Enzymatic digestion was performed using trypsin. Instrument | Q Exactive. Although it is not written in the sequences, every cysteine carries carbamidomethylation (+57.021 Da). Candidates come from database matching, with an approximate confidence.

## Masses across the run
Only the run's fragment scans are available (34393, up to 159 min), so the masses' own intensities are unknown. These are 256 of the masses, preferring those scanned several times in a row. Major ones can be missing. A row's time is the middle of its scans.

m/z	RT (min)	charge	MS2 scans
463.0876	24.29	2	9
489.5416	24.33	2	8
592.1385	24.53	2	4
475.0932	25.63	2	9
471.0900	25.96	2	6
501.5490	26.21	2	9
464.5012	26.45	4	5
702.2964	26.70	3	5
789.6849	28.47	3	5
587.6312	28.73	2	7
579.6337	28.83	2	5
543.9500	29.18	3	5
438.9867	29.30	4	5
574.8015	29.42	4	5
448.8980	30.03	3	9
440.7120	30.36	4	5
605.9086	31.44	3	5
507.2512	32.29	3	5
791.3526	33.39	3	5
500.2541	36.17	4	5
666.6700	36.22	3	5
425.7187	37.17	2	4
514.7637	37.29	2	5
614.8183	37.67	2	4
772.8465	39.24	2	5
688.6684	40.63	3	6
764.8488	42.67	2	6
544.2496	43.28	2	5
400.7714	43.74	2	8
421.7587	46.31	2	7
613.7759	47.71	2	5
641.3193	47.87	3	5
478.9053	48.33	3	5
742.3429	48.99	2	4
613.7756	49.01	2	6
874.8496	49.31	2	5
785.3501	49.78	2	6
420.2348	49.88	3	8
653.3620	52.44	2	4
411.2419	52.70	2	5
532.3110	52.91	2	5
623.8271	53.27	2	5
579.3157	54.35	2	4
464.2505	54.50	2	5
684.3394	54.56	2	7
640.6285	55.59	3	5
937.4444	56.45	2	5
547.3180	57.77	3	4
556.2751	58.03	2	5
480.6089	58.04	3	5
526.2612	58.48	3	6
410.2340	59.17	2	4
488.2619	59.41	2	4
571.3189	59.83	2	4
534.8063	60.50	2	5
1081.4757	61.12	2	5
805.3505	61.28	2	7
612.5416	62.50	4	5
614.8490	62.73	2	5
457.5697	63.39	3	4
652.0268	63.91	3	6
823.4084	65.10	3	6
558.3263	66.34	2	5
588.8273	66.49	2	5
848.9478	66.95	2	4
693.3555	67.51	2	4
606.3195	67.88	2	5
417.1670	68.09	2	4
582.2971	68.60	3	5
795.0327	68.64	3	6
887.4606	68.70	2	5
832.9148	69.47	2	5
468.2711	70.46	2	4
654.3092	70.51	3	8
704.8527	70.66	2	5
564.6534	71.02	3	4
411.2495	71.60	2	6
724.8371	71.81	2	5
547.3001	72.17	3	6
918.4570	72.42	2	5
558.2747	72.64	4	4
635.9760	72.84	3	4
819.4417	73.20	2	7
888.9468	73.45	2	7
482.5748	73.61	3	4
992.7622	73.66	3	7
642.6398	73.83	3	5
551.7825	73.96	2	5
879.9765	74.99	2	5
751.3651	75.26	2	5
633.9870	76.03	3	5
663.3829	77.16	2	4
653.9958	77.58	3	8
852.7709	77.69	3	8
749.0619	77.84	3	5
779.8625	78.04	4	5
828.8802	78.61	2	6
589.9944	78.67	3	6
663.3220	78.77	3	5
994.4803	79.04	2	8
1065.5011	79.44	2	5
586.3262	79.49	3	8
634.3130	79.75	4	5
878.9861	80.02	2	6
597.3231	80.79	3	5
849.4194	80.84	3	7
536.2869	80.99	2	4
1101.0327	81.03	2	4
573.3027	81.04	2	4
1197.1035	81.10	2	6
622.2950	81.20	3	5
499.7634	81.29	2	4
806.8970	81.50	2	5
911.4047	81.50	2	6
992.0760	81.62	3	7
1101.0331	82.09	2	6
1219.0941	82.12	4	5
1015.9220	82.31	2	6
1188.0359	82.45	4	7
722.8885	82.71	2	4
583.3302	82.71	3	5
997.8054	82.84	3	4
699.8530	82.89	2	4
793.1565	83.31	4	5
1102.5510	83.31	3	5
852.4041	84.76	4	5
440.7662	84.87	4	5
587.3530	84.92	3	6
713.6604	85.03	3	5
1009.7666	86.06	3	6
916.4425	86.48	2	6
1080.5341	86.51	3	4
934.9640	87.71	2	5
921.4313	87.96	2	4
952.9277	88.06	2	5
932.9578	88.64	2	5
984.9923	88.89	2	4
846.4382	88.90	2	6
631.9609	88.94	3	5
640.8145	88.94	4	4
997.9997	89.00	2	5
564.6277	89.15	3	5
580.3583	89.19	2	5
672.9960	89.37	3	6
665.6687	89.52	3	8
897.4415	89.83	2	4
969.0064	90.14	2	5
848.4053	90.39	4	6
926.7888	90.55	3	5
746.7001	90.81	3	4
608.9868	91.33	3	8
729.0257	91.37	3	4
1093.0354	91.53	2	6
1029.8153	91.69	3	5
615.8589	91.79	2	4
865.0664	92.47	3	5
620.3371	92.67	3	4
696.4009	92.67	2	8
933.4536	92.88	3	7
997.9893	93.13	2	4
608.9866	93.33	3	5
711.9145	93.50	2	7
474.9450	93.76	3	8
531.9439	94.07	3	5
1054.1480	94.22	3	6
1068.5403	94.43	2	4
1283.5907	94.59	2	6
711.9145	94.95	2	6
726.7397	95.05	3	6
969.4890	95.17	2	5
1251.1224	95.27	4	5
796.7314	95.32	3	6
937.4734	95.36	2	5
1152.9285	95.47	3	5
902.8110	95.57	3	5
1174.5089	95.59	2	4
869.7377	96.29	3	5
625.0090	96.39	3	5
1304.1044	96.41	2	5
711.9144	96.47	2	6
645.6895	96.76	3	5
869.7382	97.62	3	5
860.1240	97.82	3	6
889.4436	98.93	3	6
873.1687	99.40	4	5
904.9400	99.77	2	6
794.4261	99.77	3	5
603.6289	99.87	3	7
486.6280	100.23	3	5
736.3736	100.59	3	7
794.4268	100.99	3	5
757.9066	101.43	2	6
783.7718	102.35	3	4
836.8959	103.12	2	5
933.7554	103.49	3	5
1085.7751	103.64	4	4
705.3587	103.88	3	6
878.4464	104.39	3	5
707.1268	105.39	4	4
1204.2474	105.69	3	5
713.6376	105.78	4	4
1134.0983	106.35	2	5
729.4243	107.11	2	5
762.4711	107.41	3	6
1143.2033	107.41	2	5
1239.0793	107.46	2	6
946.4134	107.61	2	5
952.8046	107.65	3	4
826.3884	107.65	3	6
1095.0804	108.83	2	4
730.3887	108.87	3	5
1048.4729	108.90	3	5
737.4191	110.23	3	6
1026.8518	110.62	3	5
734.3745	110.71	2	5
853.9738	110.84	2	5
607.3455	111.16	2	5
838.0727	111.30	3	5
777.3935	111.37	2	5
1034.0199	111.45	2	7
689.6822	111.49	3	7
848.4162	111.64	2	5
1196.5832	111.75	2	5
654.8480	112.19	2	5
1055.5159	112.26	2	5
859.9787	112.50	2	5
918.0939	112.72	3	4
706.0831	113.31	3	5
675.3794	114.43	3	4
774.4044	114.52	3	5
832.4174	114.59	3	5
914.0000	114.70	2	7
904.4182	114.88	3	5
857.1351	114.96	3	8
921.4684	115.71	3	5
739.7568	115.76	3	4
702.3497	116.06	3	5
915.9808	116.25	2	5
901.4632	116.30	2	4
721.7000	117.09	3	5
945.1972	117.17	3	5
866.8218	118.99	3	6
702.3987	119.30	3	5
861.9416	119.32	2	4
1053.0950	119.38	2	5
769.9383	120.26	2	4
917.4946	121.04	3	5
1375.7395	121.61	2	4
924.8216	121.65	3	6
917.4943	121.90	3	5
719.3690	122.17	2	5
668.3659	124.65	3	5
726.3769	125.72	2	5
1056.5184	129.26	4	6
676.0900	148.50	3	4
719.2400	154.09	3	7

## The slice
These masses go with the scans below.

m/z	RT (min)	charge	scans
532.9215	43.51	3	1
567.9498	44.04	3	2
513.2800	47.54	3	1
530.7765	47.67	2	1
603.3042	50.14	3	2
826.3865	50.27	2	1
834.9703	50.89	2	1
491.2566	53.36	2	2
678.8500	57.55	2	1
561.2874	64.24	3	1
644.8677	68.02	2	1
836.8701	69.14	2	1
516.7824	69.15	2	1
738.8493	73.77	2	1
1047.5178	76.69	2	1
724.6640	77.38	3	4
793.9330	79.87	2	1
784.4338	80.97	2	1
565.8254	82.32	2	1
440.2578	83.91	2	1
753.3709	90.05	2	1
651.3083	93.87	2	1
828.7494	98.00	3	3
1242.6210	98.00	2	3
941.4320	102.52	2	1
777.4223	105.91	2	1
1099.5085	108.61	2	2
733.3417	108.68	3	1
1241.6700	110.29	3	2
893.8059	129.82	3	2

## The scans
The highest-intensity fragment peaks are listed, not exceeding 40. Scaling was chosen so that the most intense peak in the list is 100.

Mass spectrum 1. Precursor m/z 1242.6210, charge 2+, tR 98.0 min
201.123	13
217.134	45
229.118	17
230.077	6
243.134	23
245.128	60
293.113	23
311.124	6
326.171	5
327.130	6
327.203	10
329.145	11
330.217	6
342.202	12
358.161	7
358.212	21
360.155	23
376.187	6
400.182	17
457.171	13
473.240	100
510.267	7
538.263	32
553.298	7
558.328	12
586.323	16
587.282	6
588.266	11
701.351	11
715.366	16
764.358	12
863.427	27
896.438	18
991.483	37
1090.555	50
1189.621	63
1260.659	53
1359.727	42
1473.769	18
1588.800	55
Annotated peaks:
  311.12 y2 +EY
  896.44 y7
  538.26 b5
  764.36 b7 +PE
  863.43 b8 +V
  991.48 b9 +Q
  1090.56 b10 +V
  1189.62 b11 +V
  1260.66 b12 +A
  1359.73 b13 +V
  1473.77 b14 +N
  1588.80 b15 +D
  293.11 y2-H2O
  510.27 a5
  201.12 SL internal
  217.13 PF-CO internal
  229.12 EV internal
  230.08 ND internal
  243.13 LE internal
  245.13 PF internal
  326.17 PEV internal
  327.13 NDP internal
  327.20 VQV internal
  329.15 VND internal
  342.20 IDL internal
  358.16 DLE internal
  358.21 PFI internal
  360.16 DPF internal
  376.19 FID internal
  400.18 AVND internal
  473.24 DPFI internal
  553.30 PEVQV internal
  586.32 PFIDL internal
  715.37 PFIDLE internal
Leading candidate: ASLEHPEVQVVAVNDPFIDLEY
Est. probability: 0.99

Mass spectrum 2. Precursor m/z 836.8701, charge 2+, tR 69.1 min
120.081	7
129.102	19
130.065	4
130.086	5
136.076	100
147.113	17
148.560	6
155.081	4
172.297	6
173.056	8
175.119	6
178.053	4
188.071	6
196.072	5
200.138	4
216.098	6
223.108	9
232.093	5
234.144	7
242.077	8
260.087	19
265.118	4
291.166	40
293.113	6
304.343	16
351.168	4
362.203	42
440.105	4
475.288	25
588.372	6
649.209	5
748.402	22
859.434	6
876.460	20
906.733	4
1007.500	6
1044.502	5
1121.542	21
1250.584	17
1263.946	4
Annotated peaks:
  147.11 y1 +K
  234.14 y2 +S
  291.17 y3 +G
  362.20 y4 +A
  475.29 y5 +L
  588.37 y6 +L
  748.40 y7 +C
  876.46 y8 +Q
  1007.50 y9 +M
  1121.54 y10 +N
  1250.58 y11 +E
  173.06 b2 +DG
  260.09 b3 +S
  129.10 y1-H2O
  130.09 y1-NH3
  859.43 y8-NH3
  242.08 b3-H2O
  649.21 b6-NH3
  232.09 a3
  216.10 AGS internal
  265.12 YE-CO internal
  293.11 YE internal
  136.08 immonium Y
Leading candidate: DGSYENMQCLLAGSK
Est. probability: 0.99

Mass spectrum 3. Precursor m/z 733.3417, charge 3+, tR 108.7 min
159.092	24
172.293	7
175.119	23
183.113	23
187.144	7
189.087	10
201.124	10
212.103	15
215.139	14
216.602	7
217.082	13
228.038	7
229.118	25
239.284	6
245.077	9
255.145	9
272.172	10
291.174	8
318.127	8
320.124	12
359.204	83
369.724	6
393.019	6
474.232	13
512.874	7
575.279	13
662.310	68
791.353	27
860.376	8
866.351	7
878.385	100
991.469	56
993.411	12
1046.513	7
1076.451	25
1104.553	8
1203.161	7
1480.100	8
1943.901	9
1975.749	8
Annotated peaks:
  175.12 y1 +R
  272.17 y2 +P
  359.20 y3 +S
  474.23 y4 +D
  575.28 y5 +T
  662.31 y6 +S
  791.35 y7 +E
  878.39 y8 +S
  991.47 y9 +L
  1104.55 y10 +L
  229.12 b2 +ID
  993.41 b8
  255.15 y2-NH3
  860.38 y8-H2O
  1076.45 b9-H2O
  201.12 a2
  187.14 TL-CO internal
  189.09 ST internal
  215.14 TL internal
  217.08 SE internal
  318.13 MW internal
  320.12 DGF internal
  159.09 immonium W
Leading candidate: IDGFDMWQTLLSESTDSPR
Est. probability: 0.99

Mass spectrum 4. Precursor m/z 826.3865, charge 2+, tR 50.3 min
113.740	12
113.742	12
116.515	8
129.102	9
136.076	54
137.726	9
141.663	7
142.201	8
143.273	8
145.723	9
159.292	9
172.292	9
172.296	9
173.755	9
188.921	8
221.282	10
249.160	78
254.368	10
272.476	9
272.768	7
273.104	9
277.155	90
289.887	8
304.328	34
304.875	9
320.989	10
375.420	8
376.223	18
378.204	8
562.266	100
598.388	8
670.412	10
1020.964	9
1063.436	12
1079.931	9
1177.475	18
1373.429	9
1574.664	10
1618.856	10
Annotated peaks:
  562.27 y5
  1063.44 y10
  1177.48 y11 +N
  277.16 b2 +YL
  376.22 b3 +V
  129.10 y1-H2O
  249.16 a2
  136.08 immonium Y
Leading candidate: YLVVNADEGEPGTCK
Est. probability: 0.90

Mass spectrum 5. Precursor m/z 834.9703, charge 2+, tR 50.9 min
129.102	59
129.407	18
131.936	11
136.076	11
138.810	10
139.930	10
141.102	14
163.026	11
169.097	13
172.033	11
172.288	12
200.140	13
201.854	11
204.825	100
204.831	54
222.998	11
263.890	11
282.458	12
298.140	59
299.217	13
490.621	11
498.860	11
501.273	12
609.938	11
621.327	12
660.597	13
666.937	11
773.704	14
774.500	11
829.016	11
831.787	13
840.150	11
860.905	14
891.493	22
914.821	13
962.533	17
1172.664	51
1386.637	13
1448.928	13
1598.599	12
Annotated peaks:
  891.49 y8
  962.53 y9 +A
  1172.66 y11 +PI
  200.14 b2 +AK
  129.10 y1-H2O
  136.08 immonium Y
Leading candidate: AKPAEPIAPVASVYQK
Est. probability: 0.90

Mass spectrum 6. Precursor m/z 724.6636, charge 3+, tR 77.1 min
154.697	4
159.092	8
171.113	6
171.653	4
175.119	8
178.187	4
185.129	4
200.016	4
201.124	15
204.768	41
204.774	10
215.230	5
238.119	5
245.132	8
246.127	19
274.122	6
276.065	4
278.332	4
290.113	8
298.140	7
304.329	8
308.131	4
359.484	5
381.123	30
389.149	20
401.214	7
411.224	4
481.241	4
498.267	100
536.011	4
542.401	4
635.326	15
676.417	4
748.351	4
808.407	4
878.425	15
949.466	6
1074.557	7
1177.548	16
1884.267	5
Annotated peaks:
  175.12 y1 +R
  401.21 y3 +PE
  498.27 y4 +P
  635.33 y5 +H
  878.43 y7 +GW
  949.47 y8 +A
  1177.55 y10 +NN
  381.12 b3 +YGC
  481.24 y4-NH3
  246.13 CI-CO internal
  274.12 CI internal
  276.07 DC internal
  389.15 CID internal
  159.09 immonium W
Leading candidate: YGCIDCLINNAGWHPPER
Est. probability: 0.90

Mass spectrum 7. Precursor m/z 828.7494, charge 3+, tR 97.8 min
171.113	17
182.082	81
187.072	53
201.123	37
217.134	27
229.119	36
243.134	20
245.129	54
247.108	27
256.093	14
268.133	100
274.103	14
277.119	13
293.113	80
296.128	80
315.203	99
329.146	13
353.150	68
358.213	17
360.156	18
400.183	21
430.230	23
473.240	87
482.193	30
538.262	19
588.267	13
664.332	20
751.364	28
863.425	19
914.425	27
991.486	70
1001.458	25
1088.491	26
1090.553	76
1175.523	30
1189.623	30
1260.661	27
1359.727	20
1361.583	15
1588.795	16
The same neutral mass as scan 1, at another charge and at about the same time. Shared peaks include scan 1's b5, b8, b9, b10, b11, b12, b13 and b15.
Annotated peaks:
  182.08 y1 +Y
  538.26 b5
  863.43 b8 +PEV
  991.49 b9 +Q
  1090.55 b10 +V
  1189.62 b11 +V
  1260.66 b12 +A
  1359.73 b13 +V
  1588.80 b15 +ND
  293.11 y2-H2O
  329.15 VND internal
  358.21 PFI internal
  360.16 DPF internal
  400.18 AVND internal
  473.24 DPFI internal
Leading candidate: ASLEHPEVQVVAVNDPFIDLEY
Est. probability: 0.90

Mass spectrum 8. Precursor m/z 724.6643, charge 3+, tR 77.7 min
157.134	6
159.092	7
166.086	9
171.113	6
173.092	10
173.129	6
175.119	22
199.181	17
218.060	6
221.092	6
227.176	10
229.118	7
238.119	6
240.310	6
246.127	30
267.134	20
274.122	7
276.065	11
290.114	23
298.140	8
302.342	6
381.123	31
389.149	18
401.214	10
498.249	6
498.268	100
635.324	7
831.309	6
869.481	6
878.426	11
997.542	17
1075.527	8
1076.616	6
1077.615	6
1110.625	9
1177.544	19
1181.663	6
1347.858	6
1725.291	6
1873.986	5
Same precursor as scan 6. Recurring here: that scan's b3, y1, y3, y4, y5, y7 and y10.
Annotated peaks:
  175.12 y1 +R
  401.21 y3 +PE
  498.27 y4 +P
  635.32 y5 +H
  878.43 y7 +GW
  1177.54 y10 +NNA
  221.09 b2 +YG
  381.12 b3 +C
  199.18 LI-CO internal
  218.06 GC internal
  227.18 LI internal
  229.12 ID internal
  246.13 CI-CO internal
  274.12 CI internal
  276.07 DC internal
  389.15 CID internal
  159.09 immonium W
Leading candidate: YGCIDCLINNAGWHPPER
Est. probability: 0.90

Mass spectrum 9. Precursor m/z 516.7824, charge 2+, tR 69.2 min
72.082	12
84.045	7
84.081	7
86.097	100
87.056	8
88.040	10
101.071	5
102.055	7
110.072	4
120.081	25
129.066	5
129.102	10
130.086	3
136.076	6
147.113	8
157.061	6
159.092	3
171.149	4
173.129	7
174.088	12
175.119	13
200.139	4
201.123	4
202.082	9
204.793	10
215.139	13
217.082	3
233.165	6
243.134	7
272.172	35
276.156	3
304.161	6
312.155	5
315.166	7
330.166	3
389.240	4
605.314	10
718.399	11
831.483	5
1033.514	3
Annotated peaks:
  147.11 y1 +K
  276.16 y2 +E
  389.24 y3 +L
  605.31 y5 +SE
  718.40 y6 +L
  831.48 y7 +L
  202.08 b2 +NS
  315.17 b3 +L
  129.10 y1-H2O
  130.09 y1-NH3
  87.06 a1
  174.09 a2
  173.13 SL-CO internal
  201.12 SL internal
  215.14 EL-CO internal
  217.08 SE internal
  243.13 EL internal
  312.16 LSE-H2O internal
  330.17 LSE internal
  84.05 immonium E-H2O
  84.08 immonium K-NH3
  86.10 immonium L/I
  102.06 immonium E
Leading candidate: NSLLSELEK
Est. probability: 0.99

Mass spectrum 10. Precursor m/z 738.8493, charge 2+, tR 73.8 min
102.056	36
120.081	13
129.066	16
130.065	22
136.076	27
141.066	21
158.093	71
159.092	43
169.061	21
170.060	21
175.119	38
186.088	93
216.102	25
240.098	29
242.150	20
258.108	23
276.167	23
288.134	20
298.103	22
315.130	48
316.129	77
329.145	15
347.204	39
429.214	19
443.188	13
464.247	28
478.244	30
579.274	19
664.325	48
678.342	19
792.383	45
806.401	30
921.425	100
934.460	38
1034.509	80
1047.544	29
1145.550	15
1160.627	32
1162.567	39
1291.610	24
Annotated peaks:
  175.12 y1 +R
  276.17 y2 +T
  347.20 y3 +A
  478.24 y4 +M
  664.33 y5 +W
  792.38 y6 +Q
  921.43 y7 +E
  1034.51 y8 +L
  1162.57 y9 +Q
  1291.61 y10 +E
  186.09 b2 +NA
  315.13 b3 +E
  443.19 b4 +Q
  1145.55 y9-NH3
  169.06 b2-NH3
  298.10 b3-NH3
  158.09 a2
  240.10 EQ-H2O internal
  242.15 QL internal
  258.11 EQ internal
  329.15 AEQ internal
  102.06 immonium E
  159.09 immonium W
Leading candidate: NAEQLEQWMATR
Est. probability: 0.99
Likely also present: WELLQQVDTSTR (2+), giving b2 316.13, b3 429.21, y4 464.25, y5 579.27, y6 678.34, y7 806.40, y8 934.46, y9 1047.54, y10 1160.63

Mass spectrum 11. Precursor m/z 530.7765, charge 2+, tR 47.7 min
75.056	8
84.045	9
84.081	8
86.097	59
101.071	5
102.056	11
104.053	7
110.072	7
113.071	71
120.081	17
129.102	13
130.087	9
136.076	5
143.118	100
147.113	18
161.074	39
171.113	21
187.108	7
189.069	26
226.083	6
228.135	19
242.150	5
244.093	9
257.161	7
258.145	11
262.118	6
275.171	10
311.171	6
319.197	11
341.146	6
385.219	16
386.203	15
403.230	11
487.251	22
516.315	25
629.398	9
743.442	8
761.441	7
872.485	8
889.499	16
Annotated peaks:
  147.11 y1 +K
  275.17 y2 +Q
  403.23 y3 +Q
  516.32 y4 +I
  629.40 y5 +I
  743.44 y6 +N
  872.49 y7 +E
  189.07 b2 +GM
  129.10 y1-H2O
  130.09 y1-NH3
  257.16 y2-H2O
  258.15 y2-NH3
  385.22 y3-H2O
  386.20 y3-NH3
  161.07 a2
  84.05 immonium E-H2O
  84.08 immonium K-NH3
  86.10 immonium L/I
  101.07 immonium Q
  102.06 immonium E
  104.05 immonium M
Leading candidate: GMENIIQQK
Est. probability: 0.99

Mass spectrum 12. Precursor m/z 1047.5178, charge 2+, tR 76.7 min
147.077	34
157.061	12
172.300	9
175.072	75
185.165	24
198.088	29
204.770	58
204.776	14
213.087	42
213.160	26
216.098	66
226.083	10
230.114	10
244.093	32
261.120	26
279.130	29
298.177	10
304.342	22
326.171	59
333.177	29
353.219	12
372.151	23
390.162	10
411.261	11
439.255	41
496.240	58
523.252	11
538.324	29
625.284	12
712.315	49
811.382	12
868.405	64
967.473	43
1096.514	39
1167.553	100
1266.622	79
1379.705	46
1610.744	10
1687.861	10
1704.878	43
Annotated peaks:
  333.18 y3 +GEK
  496.24 y4 +Y
  625.28 y5 +E
  712.32 y6 +S
  811.38 y7 +V
  868.41 y8 +G
  967.47 y9 +V
  1096.51 y10 +E
  1167.55 y11 +A
  1266.62 y12 +V
  1379.71 y13 +L
  1704.88 y16 +PDL
  175.07 b2 +SS
  390.16 b4 +SQ
  157.06 b2-H2O
  244.09 b3-H2O
  372.15 b4-H2O
  147.08 a2
  185.17 LV-CO internal
  198.09 SQ-H2O internal
  213.09 PD internal
  213.16 LV internal
  216.10 SQ internal
  326.17 PDL internal
  439.26 PDLL internal
  538.32 PDLLV internal
Leading candidate: SSSQPDLLVAEVGVSEYGEK
Est. probability: 0.99

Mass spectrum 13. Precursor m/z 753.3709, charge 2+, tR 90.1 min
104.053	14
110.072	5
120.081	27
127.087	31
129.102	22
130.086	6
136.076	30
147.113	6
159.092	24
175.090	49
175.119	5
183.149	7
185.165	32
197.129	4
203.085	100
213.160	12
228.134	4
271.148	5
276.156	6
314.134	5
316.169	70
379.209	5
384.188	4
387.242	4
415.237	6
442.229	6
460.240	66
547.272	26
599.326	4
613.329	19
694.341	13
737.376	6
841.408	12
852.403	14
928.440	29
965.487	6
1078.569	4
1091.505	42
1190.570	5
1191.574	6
Annotated peaks:
  147.11 y1 +K
  276.16 y2 +E
  460.24 y4 +PS
  547.27 y5 +S
  694.34 y6 +F
  841.41 y7 +F
  928.44 y8 +S
  1091.51 y9 +Y
  1190.57 y10 +V
  203.09 b2 +AM
  316.17 b3 +L
  415.24 b4 +V
  129.10 y1-H2O
  130.09 y1-NH3
  442.23 y4-H2O
  175.09 a2
  387.24 a4
  185.17 LV-CO internal
  213.16 LV internal
  314.13 PSE internal
  104.05 immonium M
  120.08 immonium F
  136.08 immonium Y
  1191.57 y10 iso1
Leading candidate: AMLVYSFFSPSEK
Est. probability: 0.99
Likely also present: LGGNSLLDCVVFGR (2+), giving y1 175.12, b3 228.13, y3 379.21, y6 737.38, y7 852.40, y8 965.49, y9 1078.57

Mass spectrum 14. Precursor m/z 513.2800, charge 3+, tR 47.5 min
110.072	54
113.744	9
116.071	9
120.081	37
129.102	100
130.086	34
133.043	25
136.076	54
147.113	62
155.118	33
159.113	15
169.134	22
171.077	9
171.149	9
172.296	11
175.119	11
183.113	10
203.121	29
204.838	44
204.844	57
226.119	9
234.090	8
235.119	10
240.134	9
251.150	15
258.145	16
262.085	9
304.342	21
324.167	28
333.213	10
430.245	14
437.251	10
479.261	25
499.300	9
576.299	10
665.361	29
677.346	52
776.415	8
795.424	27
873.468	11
Annotated peaks:
  147.11 y1 +K
  576.30 y5
  677.35 y6 +T
  776.42 y7 +V
  873.47 y8 +P
  324.17 b3 +SVH
  437.25 b4 +L
  665.36 b6 +LD
  129.10 y1-H2O
  130.09 y1-NH3
  258.15 y2-H2O
  159.11 a2
  479.26 HLLD internal
  110.07 immonium H
Leading candidate: SVHLLDPVTGKDEK
Est. probability: 0.99

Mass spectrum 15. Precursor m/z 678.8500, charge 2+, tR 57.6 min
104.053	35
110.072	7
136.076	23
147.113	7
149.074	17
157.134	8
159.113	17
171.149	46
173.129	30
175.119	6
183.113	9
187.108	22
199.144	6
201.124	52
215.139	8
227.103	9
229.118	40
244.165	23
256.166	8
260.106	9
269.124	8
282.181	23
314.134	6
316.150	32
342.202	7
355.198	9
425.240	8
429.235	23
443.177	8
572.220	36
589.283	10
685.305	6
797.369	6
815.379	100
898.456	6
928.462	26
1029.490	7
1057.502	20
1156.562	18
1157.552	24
Annotated peaks:
  147.11 y1 +K
  244.17 y2 +P
  589.28 y5 +SEE
  815.38 y7 +PE
  928.46 y8 +L
  1057.50 y9 +E
  201.12 b2 +IS
  429.24 b4 +VE
  355.20 y3-H2O
  797.37 y7-H2O
  183.11 b2-H2O
  282.18 b3-H2O
  173.13 a2
  159.11 SV-CO internal
  187.11 SV internal
  227.10 PE internal
  229.12 VE internal
  314.13 PES internal
  316.15 SVE internal
  342.20 VEL internal
  443.18 PESE internal
  572.22 PESEE internal
Leading candidate: ISVELPESEEPK
Est. probability: 0.99

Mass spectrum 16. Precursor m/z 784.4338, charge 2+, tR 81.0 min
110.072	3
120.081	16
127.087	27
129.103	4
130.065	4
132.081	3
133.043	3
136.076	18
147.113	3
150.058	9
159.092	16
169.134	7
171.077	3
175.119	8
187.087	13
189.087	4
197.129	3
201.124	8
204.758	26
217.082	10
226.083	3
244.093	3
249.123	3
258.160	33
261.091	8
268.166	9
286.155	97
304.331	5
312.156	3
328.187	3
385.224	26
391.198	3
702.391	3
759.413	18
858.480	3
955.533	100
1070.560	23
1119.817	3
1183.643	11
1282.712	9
Annotated peaks:
  175.12 y1 +R
  702.39 y7
  759.41 y8 +G
  858.48 y9 +V
  955.53 y10 +P
  1070.56 y11 +D
  1183.64 y12 +L
  1282.71 y13 +V
  286.16 b2 +VW
  385.22 b3 +V
  258.16 a2
  169.13 PV-CO internal
  197.13 PV internal
  312.16 DPV internal
  328.19 VLD internal
  159.09 immonium W
Leading candidate: VWVLDPVGAGATNIR
Est. probability: 0.99

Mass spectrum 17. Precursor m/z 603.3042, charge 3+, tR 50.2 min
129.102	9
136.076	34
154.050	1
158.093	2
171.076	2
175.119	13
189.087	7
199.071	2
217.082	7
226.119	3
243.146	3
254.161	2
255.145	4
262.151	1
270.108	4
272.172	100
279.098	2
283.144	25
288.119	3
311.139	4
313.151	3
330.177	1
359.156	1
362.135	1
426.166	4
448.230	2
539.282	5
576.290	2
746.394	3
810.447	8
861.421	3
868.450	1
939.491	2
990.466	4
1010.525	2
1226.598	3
Annotated peaks:
  175.12 y1 +R
  272.17 y2 +P
  810.45 y7
  311.14 b2 +FY
  426.17 b3 +D
  158.09 y1-NH3
  254.16 y2-H2O
  255.15 y2-NH3
  283.14 a2
  189.09 DT-CO internal
  199.07 DT-H2O internal
  217.08 DT internal
  243.15 NK internal
  270.11 DTA-H2O internal
  279.10 YD internal
  288.12 DTA internal
  330.18 SNK internal
  359.16 DTAA internal
  539.28 PLNVD internal
  136.08 immonium Y
Leading candidate: FYDTAASNKPLNVDPR
Est. probability: 0.90

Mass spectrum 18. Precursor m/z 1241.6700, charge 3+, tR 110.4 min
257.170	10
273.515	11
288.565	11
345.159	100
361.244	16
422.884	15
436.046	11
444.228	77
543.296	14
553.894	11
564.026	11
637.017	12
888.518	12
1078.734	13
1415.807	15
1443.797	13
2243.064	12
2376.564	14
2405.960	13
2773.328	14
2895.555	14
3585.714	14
Annotated peaks:
  361.24 y3 +LTK
  888.52 y8
  1415.81 y13
  345.16 b3 +NVM
  444.23 b4 +V
  543.30 b5 +V
Leading candidate: NVMVVGSGLMGAGIAQVAAVTNHQVTLVDQTNAILTK with an M+2 precursor
Est. probability: 0.60

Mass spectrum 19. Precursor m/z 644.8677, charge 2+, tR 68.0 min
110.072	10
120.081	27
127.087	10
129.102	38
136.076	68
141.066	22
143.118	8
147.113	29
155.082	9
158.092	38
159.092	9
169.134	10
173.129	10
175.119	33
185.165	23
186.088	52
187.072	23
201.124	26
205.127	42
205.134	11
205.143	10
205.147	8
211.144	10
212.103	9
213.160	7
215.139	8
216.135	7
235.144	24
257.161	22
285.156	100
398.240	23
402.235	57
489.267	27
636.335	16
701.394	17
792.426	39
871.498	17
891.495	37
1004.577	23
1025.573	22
Annotated peaks:
  147.11 y1 +K
  402.24 y4 +PAS
  489.27 y5 +S
  636.34 y6 +F
  792.43 y8 +GV
  891.50 y9 +V
  1004.58 y10 +I
  186.09 b2 +NA
  285.16 b3 +V
  398.24 b4 +I
  129.10 y1-H2O
  216.14 y2-H2O
  158.09 a2
  257.16 a3
  185.17 VI-CO internal
  213.16 VI internal
  120.08 immonium F
Leading candidate: NAVIVGVFSPASK
Est. probability: 0.99

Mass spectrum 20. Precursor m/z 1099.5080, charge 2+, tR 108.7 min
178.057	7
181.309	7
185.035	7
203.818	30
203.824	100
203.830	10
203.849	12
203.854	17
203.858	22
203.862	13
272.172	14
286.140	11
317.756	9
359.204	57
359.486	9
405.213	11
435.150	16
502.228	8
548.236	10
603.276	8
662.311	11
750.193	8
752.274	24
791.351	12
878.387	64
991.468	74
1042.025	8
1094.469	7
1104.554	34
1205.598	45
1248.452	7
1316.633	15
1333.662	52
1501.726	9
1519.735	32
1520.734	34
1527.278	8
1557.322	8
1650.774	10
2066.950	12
Same neutral mass as scan 3, at another charge and at about the same time. Recurring here: that scan's y2, y3, y6, y7, y8, y9 and y10.
Annotated peaks:
  272.17 y2 +PR
  359.20 y3 +S
  662.31 y6 +STD
  791.35 y7 +E
  878.39 y8 +S
  991.47 y9 +L
  1104.55 y10 +L
  1205.60 y11 +T
  1333.66 y12 +Q
  1519.74 y13 +W
  1650.77 y14 +M
  286.14 b3 +IDG
  548.24 b5 +FD
  1094.47 b9
  1316.63 y12-NH3
  1501.73 y13-H2O
  435.15 DGFD internal
  1520.73 y13 iso1
Leading candidate: IDGFDMWQTLLSESTDSPR
Est. probability: 0.99

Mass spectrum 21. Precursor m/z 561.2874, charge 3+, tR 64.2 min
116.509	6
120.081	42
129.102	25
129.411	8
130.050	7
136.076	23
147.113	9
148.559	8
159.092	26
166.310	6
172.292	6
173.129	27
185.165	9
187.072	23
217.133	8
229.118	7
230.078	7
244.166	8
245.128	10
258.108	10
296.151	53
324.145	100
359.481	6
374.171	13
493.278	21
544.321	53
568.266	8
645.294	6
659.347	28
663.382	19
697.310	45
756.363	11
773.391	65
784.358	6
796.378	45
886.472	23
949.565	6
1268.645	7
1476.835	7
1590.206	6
Annotated peaks:
  147.11 y1 +K
  244.17 y2 +P
  544.32 y5 +SGR
  659.35 y6 +D
  773.39 y7 +N
  886.47 y8 +I
  493.28 y9++ +V
  324.15 b2 +HW
  568.27 b4 +PF
  697.31 b5 +Q[Deamidated]
  796.38 b6 +V
  129.10 y1-H2O
  756.36 y7-NH3
  296.15 a2
  217.13 PF-CO internal
  229.12 Q[Deamidated]V internal
  230.08 ND internal
  245.13 PF internal
  374.17 PFQ[Deamidated] internal
  120.08 immonium F
  159.09 immonium W
Leading candidate: HWPFQ[Deamidated]VINDSGRPK
Est. probability: 0.90

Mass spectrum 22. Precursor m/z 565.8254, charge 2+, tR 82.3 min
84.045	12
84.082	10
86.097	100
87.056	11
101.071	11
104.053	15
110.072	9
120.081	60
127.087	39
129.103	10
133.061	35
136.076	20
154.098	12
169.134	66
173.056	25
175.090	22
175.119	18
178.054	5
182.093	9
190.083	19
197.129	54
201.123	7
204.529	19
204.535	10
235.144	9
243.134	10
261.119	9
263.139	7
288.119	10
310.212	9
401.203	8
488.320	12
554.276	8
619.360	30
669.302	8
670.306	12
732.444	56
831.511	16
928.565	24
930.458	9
Annotated peaks:
  175.12 y1 +R
  488.32 y4 +LVT
  619.36 y5 +M
  732.44 y6 +I
  831.51 y7 +V
  928.57 y8 +P
  175.09 a2
  310.21 PVI internal
  86.10 immonium L/I
  104.05 immonium M
Leading candidate: AMPVIMLVTR
Est. probability: 0.99

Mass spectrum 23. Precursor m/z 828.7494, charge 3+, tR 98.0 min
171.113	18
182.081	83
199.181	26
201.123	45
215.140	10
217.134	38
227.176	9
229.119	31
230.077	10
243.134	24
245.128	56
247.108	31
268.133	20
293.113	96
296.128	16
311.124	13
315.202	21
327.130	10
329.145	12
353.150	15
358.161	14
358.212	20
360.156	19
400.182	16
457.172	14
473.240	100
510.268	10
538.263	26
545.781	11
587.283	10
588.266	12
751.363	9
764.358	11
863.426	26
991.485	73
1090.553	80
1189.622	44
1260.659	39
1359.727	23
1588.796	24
Same precursor as scan 7 and at about the same time. Shared peaks include that scan's b8, b9, b10, b11, b12, b13, b15 and y1.
Annotated peaks:
  182.08 y1 +Y
  311.12 y2 +E
  538.26 b5
  764.36 b7 +PE
  863.43 b8 +V
  991.49 b9 +Q
  1090.55 b10 +V
  545.78 b10++
  1189.62 b11 +V
  1260.66 b12 +A
  1359.73 b13 +V
  1588.80 b15 +ND
  293.11 y2-H2O
  510.27 a5
  171.11 VA internal
  201.12 SL internal
  215.14 LE-CO internal
  217.13 PF-CO internal
  229.12 EV internal
  230.08 ND internal
  243.13 LE internal
  245.13 PF internal
  327.13 NDP internal
  329.15 VND internal
  358.16 DLE internal
  358.21 PFI internal
  360.16 DPF internal
  400.18 AVND internal
  473.24 DPFI internal
Leading candidate: ASLEHPEVQVVAVNDPFIDLEY
Est. probability: 0.99

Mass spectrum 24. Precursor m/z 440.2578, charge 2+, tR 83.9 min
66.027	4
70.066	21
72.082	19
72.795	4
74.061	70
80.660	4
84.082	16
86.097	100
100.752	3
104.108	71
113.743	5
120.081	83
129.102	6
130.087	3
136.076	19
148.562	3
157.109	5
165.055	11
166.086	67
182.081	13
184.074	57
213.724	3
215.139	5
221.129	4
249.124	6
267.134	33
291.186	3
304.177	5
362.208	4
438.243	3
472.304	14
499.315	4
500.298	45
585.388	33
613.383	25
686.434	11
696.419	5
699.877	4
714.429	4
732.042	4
Annotated peaks:
  166.09 y1 +F
  267.13 y2 +T
  304.18 b2 +RF
  500.30 b4 +PV
  613.38 b5 +L
  714.43 b6 +T
  249.12 y2-H2O
  362.21 y3-H2O
  696.42 b6-H2O
  472.30 a4
  585.39 a5
  686.43 a6
  215.14 LT internal
  70.07 immonium P
  72.08 immonium V
  74.06 immonium T
  86.10 immonium L/I
  120.08 immonium F
Leading candidate: RFPVLTF
Est. probability: 0.95

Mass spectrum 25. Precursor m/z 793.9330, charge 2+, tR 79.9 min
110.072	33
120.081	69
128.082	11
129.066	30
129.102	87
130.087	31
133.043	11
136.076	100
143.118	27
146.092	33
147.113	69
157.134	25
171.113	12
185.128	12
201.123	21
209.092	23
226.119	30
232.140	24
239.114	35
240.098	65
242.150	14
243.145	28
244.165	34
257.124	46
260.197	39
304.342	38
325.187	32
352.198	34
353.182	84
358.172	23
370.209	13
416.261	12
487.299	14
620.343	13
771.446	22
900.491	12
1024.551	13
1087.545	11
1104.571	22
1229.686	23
Annotated peaks:
  147.11 y1 +K
  260.20 y2 +L
  620.34 y5 +M[Oxidation]NV
  1104.57 y9
  257.12 b2 +QQ
  370.21 b3 +L
  129.10 y1-H2O
  130.09 y1-NH3
  1087.55 y9-NH3
  239.11 b2-H2O
  240.10 b2-NH3
  352.20 b3-H2O
  353.18 b3-NH3
Leading candidate: QQLLQQDLM[Oxidation]NVLK
Est. probability: 0.99

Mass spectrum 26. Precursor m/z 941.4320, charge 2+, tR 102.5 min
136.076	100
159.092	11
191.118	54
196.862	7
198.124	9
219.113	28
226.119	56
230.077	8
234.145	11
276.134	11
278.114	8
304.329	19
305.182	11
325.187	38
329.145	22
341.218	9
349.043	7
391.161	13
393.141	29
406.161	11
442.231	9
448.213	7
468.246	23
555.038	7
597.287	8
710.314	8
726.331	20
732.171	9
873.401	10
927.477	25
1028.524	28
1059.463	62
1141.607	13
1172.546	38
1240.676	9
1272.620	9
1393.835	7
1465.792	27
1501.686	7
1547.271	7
Annotated peaks:
  234.15 y2 +SK
  305.18 y3 +A
  468.25 y4 +Y
  597.29 y5 +E
  726.33 y6 +E
  873.40 y7 +F
  1059.46 y9 +GE
  1172.55 y10 +L
  219.11 b2 +AF
  710.31 b6
  191.12 a2
  230.08 ND internal
  278.11 YN internal
  329.15 NDV internal
  393.14 YND internal
  406.16 EFE internal
  442.23 NDVL internal
  136.08 immonium Y
Leading candidate: AFYNDVLGEFEEYASK
Est. probability: 0.99

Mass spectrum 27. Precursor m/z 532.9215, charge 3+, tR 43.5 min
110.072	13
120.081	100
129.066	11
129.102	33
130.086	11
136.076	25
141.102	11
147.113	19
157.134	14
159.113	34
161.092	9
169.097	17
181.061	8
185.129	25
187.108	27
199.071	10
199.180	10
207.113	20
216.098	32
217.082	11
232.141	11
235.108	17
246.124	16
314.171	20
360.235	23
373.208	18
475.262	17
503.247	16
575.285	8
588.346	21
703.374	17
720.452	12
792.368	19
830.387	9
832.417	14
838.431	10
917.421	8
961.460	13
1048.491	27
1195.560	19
Annotated peaks:
  147.11 y1 +K
  360.24 y3 +GR
  475.26 y4 +D
  588.35 y5 +L
  703.37 y6 +D
  832.42 y7 +E
  961.46 y8 +E
  1048.49 y9 +S
  1195.56 y10 +F
  187.11 b2 +VS
  129.10 y1-H2O
  130.09 y1-NH3
  169.10 b2-H2O
  159.11 a2
  199.07 SE-H2O internal
  207.11 FS-CO internal
  216.10 SQ internal
  217.08 SE internal
  235.11 FS internal
  120.08 immonium F
Leading candidate: VSSQFSEEDLDGRK
Est. probability: 0.99

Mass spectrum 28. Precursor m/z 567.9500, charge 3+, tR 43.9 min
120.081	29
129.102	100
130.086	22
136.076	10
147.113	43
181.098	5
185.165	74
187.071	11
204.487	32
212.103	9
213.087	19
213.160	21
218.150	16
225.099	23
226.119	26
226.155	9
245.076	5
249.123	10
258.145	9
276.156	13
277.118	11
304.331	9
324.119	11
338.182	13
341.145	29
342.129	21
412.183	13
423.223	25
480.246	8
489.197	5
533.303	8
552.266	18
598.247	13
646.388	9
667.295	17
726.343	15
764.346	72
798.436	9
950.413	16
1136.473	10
Annotated peaks:
  147.11 y1 +K
  276.16 y2 +E
  423.22 y3 +F
  552.27 y4 +E
  667.30 y5 +D
  764.35 y6 +P
  950.41 y8 +GE
  1136.47 y10 +DA
  213.16 b2 +IV
  129.10 y1-H2O
  130.09 y1-NH3
  258.15 y2-H2O
  185.17 a2
  187.07 DA internal
  213.09 PD internal
  226.12 PQ internal
  226.16 KP internal
  245.08 DE internal
  249.12 EF-CO internal
  277.12 EF internal
  324.12 EPD-H2O internal
  341.15 PQD internal
  342.13 EPD internal
  412.18 PQDA internal
  489.20 PDEF internal
  598.25 PQDAGE internal
  120.08 immonium F
Leading candidate: IVKPQDAGEPDEFEK
Est. probability: 0.99

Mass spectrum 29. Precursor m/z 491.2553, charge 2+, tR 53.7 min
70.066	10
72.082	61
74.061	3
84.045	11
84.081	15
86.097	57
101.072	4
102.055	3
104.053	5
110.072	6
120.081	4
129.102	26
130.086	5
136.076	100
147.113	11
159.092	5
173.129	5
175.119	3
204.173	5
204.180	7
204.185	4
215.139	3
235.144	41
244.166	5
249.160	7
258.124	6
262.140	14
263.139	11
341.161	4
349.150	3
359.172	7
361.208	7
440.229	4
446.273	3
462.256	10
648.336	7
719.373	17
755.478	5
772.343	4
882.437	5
Annotated peaks:
  147.11 y1 +K
  262.14 y2 +D
  361.21 y3 +V
  462.26 y4 +T
  648.34 y5 +W
  719.37 y6 +A
  882.44 y7 +Y
  263.14 b2 +VY
  129.10 y1-H2O
  130.09 y1-NH3
  235.14 a2
  258.12 AW internal
  341.16 AWT-H2O internal
  359.17 AWT internal
  72.08 immonium V
  74.06 immonium T
  84.08 immonium K-NH3
  136.08 immonium Y
  159.09 immonium W
Leading candidate: VYAWTVDK
Est. probability: 0.99

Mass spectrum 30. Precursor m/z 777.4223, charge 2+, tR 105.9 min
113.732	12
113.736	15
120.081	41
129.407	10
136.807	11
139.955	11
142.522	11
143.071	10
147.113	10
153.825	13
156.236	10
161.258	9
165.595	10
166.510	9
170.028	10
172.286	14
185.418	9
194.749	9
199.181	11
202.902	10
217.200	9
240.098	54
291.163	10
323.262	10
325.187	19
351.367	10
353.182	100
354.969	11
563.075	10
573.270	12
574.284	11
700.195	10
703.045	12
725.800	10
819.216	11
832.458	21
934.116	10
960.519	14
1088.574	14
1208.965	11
Annotated peaks:
  147.11 y1 +K
  832.46 y7
  960.52 y8 +Q
  1088.57 y9 +Q
  240.10 b2 +[Gln->pyro-Glu]-QQ
  353.18 b3 +L
  325.19 a3
Leading candidate: [Gln->pyro-Glu]-QQLLQQDLMNVLK
Est. probability: 0.99

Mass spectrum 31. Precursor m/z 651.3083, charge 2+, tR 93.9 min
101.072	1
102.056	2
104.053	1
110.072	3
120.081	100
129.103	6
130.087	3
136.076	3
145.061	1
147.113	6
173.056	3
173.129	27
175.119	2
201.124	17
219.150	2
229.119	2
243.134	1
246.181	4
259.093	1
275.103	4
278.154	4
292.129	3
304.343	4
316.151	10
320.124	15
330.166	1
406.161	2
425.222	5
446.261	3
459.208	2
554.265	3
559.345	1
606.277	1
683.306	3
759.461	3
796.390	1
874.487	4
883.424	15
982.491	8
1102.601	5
Annotated peaks:
  147.11 y1 +K
  278.15 y2 +M
  425.22 y3 +F
  554.27 y4 +E
  683.31 y5 +E
  796.39 y6 +L
  883.42 y7 +S
  982.49 y8 +V
  173.06 b2 +DG
  320.12 b3 +F
  129.10 y1-H2O
  130.09 y1-NH3
  145.06 a2
  292.13 a3
  243.13 LE internal
  259.09 EE internal
  330.17 SLE internal
  406.16 EEF internal
  459.21 SLEE internal
  102.06 immonium E
  104.05 immonium M
  120.08 immonium F
Leading candidate: DGFVSLEEFMK
Est. probability: 0.99
Likely also present: SLDLDSIIAEVK (2+), giving b2 201.12, y2 246.18, b3 316.15, y4 446.26, y5 559.35, y7 759.46, y8 874.49, y10 1102.60

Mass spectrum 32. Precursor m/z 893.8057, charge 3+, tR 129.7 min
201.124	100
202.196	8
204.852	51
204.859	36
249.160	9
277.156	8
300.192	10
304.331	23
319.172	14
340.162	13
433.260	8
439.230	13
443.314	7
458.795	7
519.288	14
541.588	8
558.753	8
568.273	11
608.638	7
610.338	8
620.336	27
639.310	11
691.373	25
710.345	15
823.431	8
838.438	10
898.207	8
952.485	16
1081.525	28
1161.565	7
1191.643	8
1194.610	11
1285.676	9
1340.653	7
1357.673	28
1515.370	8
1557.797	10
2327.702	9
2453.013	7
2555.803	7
Annotated peaks:
  319.17 y3 +GSR
  519.29 y5 +SL
  620.34 y6 +T
  691.37 y7 +A
  838.44 y8 +F
  952.49 y9 +N
  1081.53 y10 +E
  1194.61 y11 +L
  1357.67 y12 +Y
  1557.80 y14 +SI
  201.12 b2 +TV
  300.19 b3 +V
  1340.65 y12-NH3
  1191.64 b14-H2O
  249.16 IY-CO internal
  277.16 IY internal
  340.16 PGGGA internal
  439.23 PGGGAV internal
Leading candidate: TVVPGGGAVEAALSIYLENFATSLGSR
Est. probability: 0.90

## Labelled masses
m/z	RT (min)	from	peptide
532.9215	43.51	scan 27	VSSQFSEEDLDGRK
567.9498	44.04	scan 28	IVKPQDAGEPDEFEK
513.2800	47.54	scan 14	SVHLLDPVTGKDEK
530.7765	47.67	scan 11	GMENIIQQK
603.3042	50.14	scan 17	FYDTAASNKPLNVDPR
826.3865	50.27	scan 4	YLVVNADEGEPGTCK
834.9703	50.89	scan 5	AKPAEPIAPVASVYQK
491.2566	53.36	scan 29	VYAWTVDK
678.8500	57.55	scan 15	ISVELPESEEPK
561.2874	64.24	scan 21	HWPFQ[Deamidated]VINDSGRPK
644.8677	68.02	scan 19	NAVIVGVFSPASK
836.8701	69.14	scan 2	DGSYENMQCLLAGSK
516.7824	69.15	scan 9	NSLLSELEK
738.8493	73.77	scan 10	NAEQLEQWMATR
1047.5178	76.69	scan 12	SSSQPDLLVAEVGVSEYGEK
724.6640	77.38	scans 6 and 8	YGCIDCLINNAGWHPPER
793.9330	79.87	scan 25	QQLLQQDLM[Oxidation]NVLK
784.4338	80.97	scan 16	VWVLDPVGAGATNIR
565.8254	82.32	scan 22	AMPVIMLVTR
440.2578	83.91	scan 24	RFPVLTF
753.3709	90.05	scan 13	AMLVYSFFSPSEK
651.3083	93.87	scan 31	DGFVSLEEFMK
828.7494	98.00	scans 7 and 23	ASLEHPEVQVVAVNDPFIDLEY
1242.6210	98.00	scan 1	ASLEHPEVQVVAVNDPFIDLEY
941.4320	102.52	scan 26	AFYNDVLGEFEEYASK
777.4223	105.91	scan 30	[Gln->pyro-Glu]-QQLLQQDLMNVLK
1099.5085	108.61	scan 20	IDGFDMWQTLLSESTDSPR
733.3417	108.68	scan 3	IDGFDMWQTLLSESTDSPR
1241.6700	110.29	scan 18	NVMVVGSGLMGAGIAQVAAVTNHQVTLVDQTNAILTK with an M+2 precursor (uncertain)
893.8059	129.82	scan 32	TVVPGGGAVEAALSIYLENFATSLGSR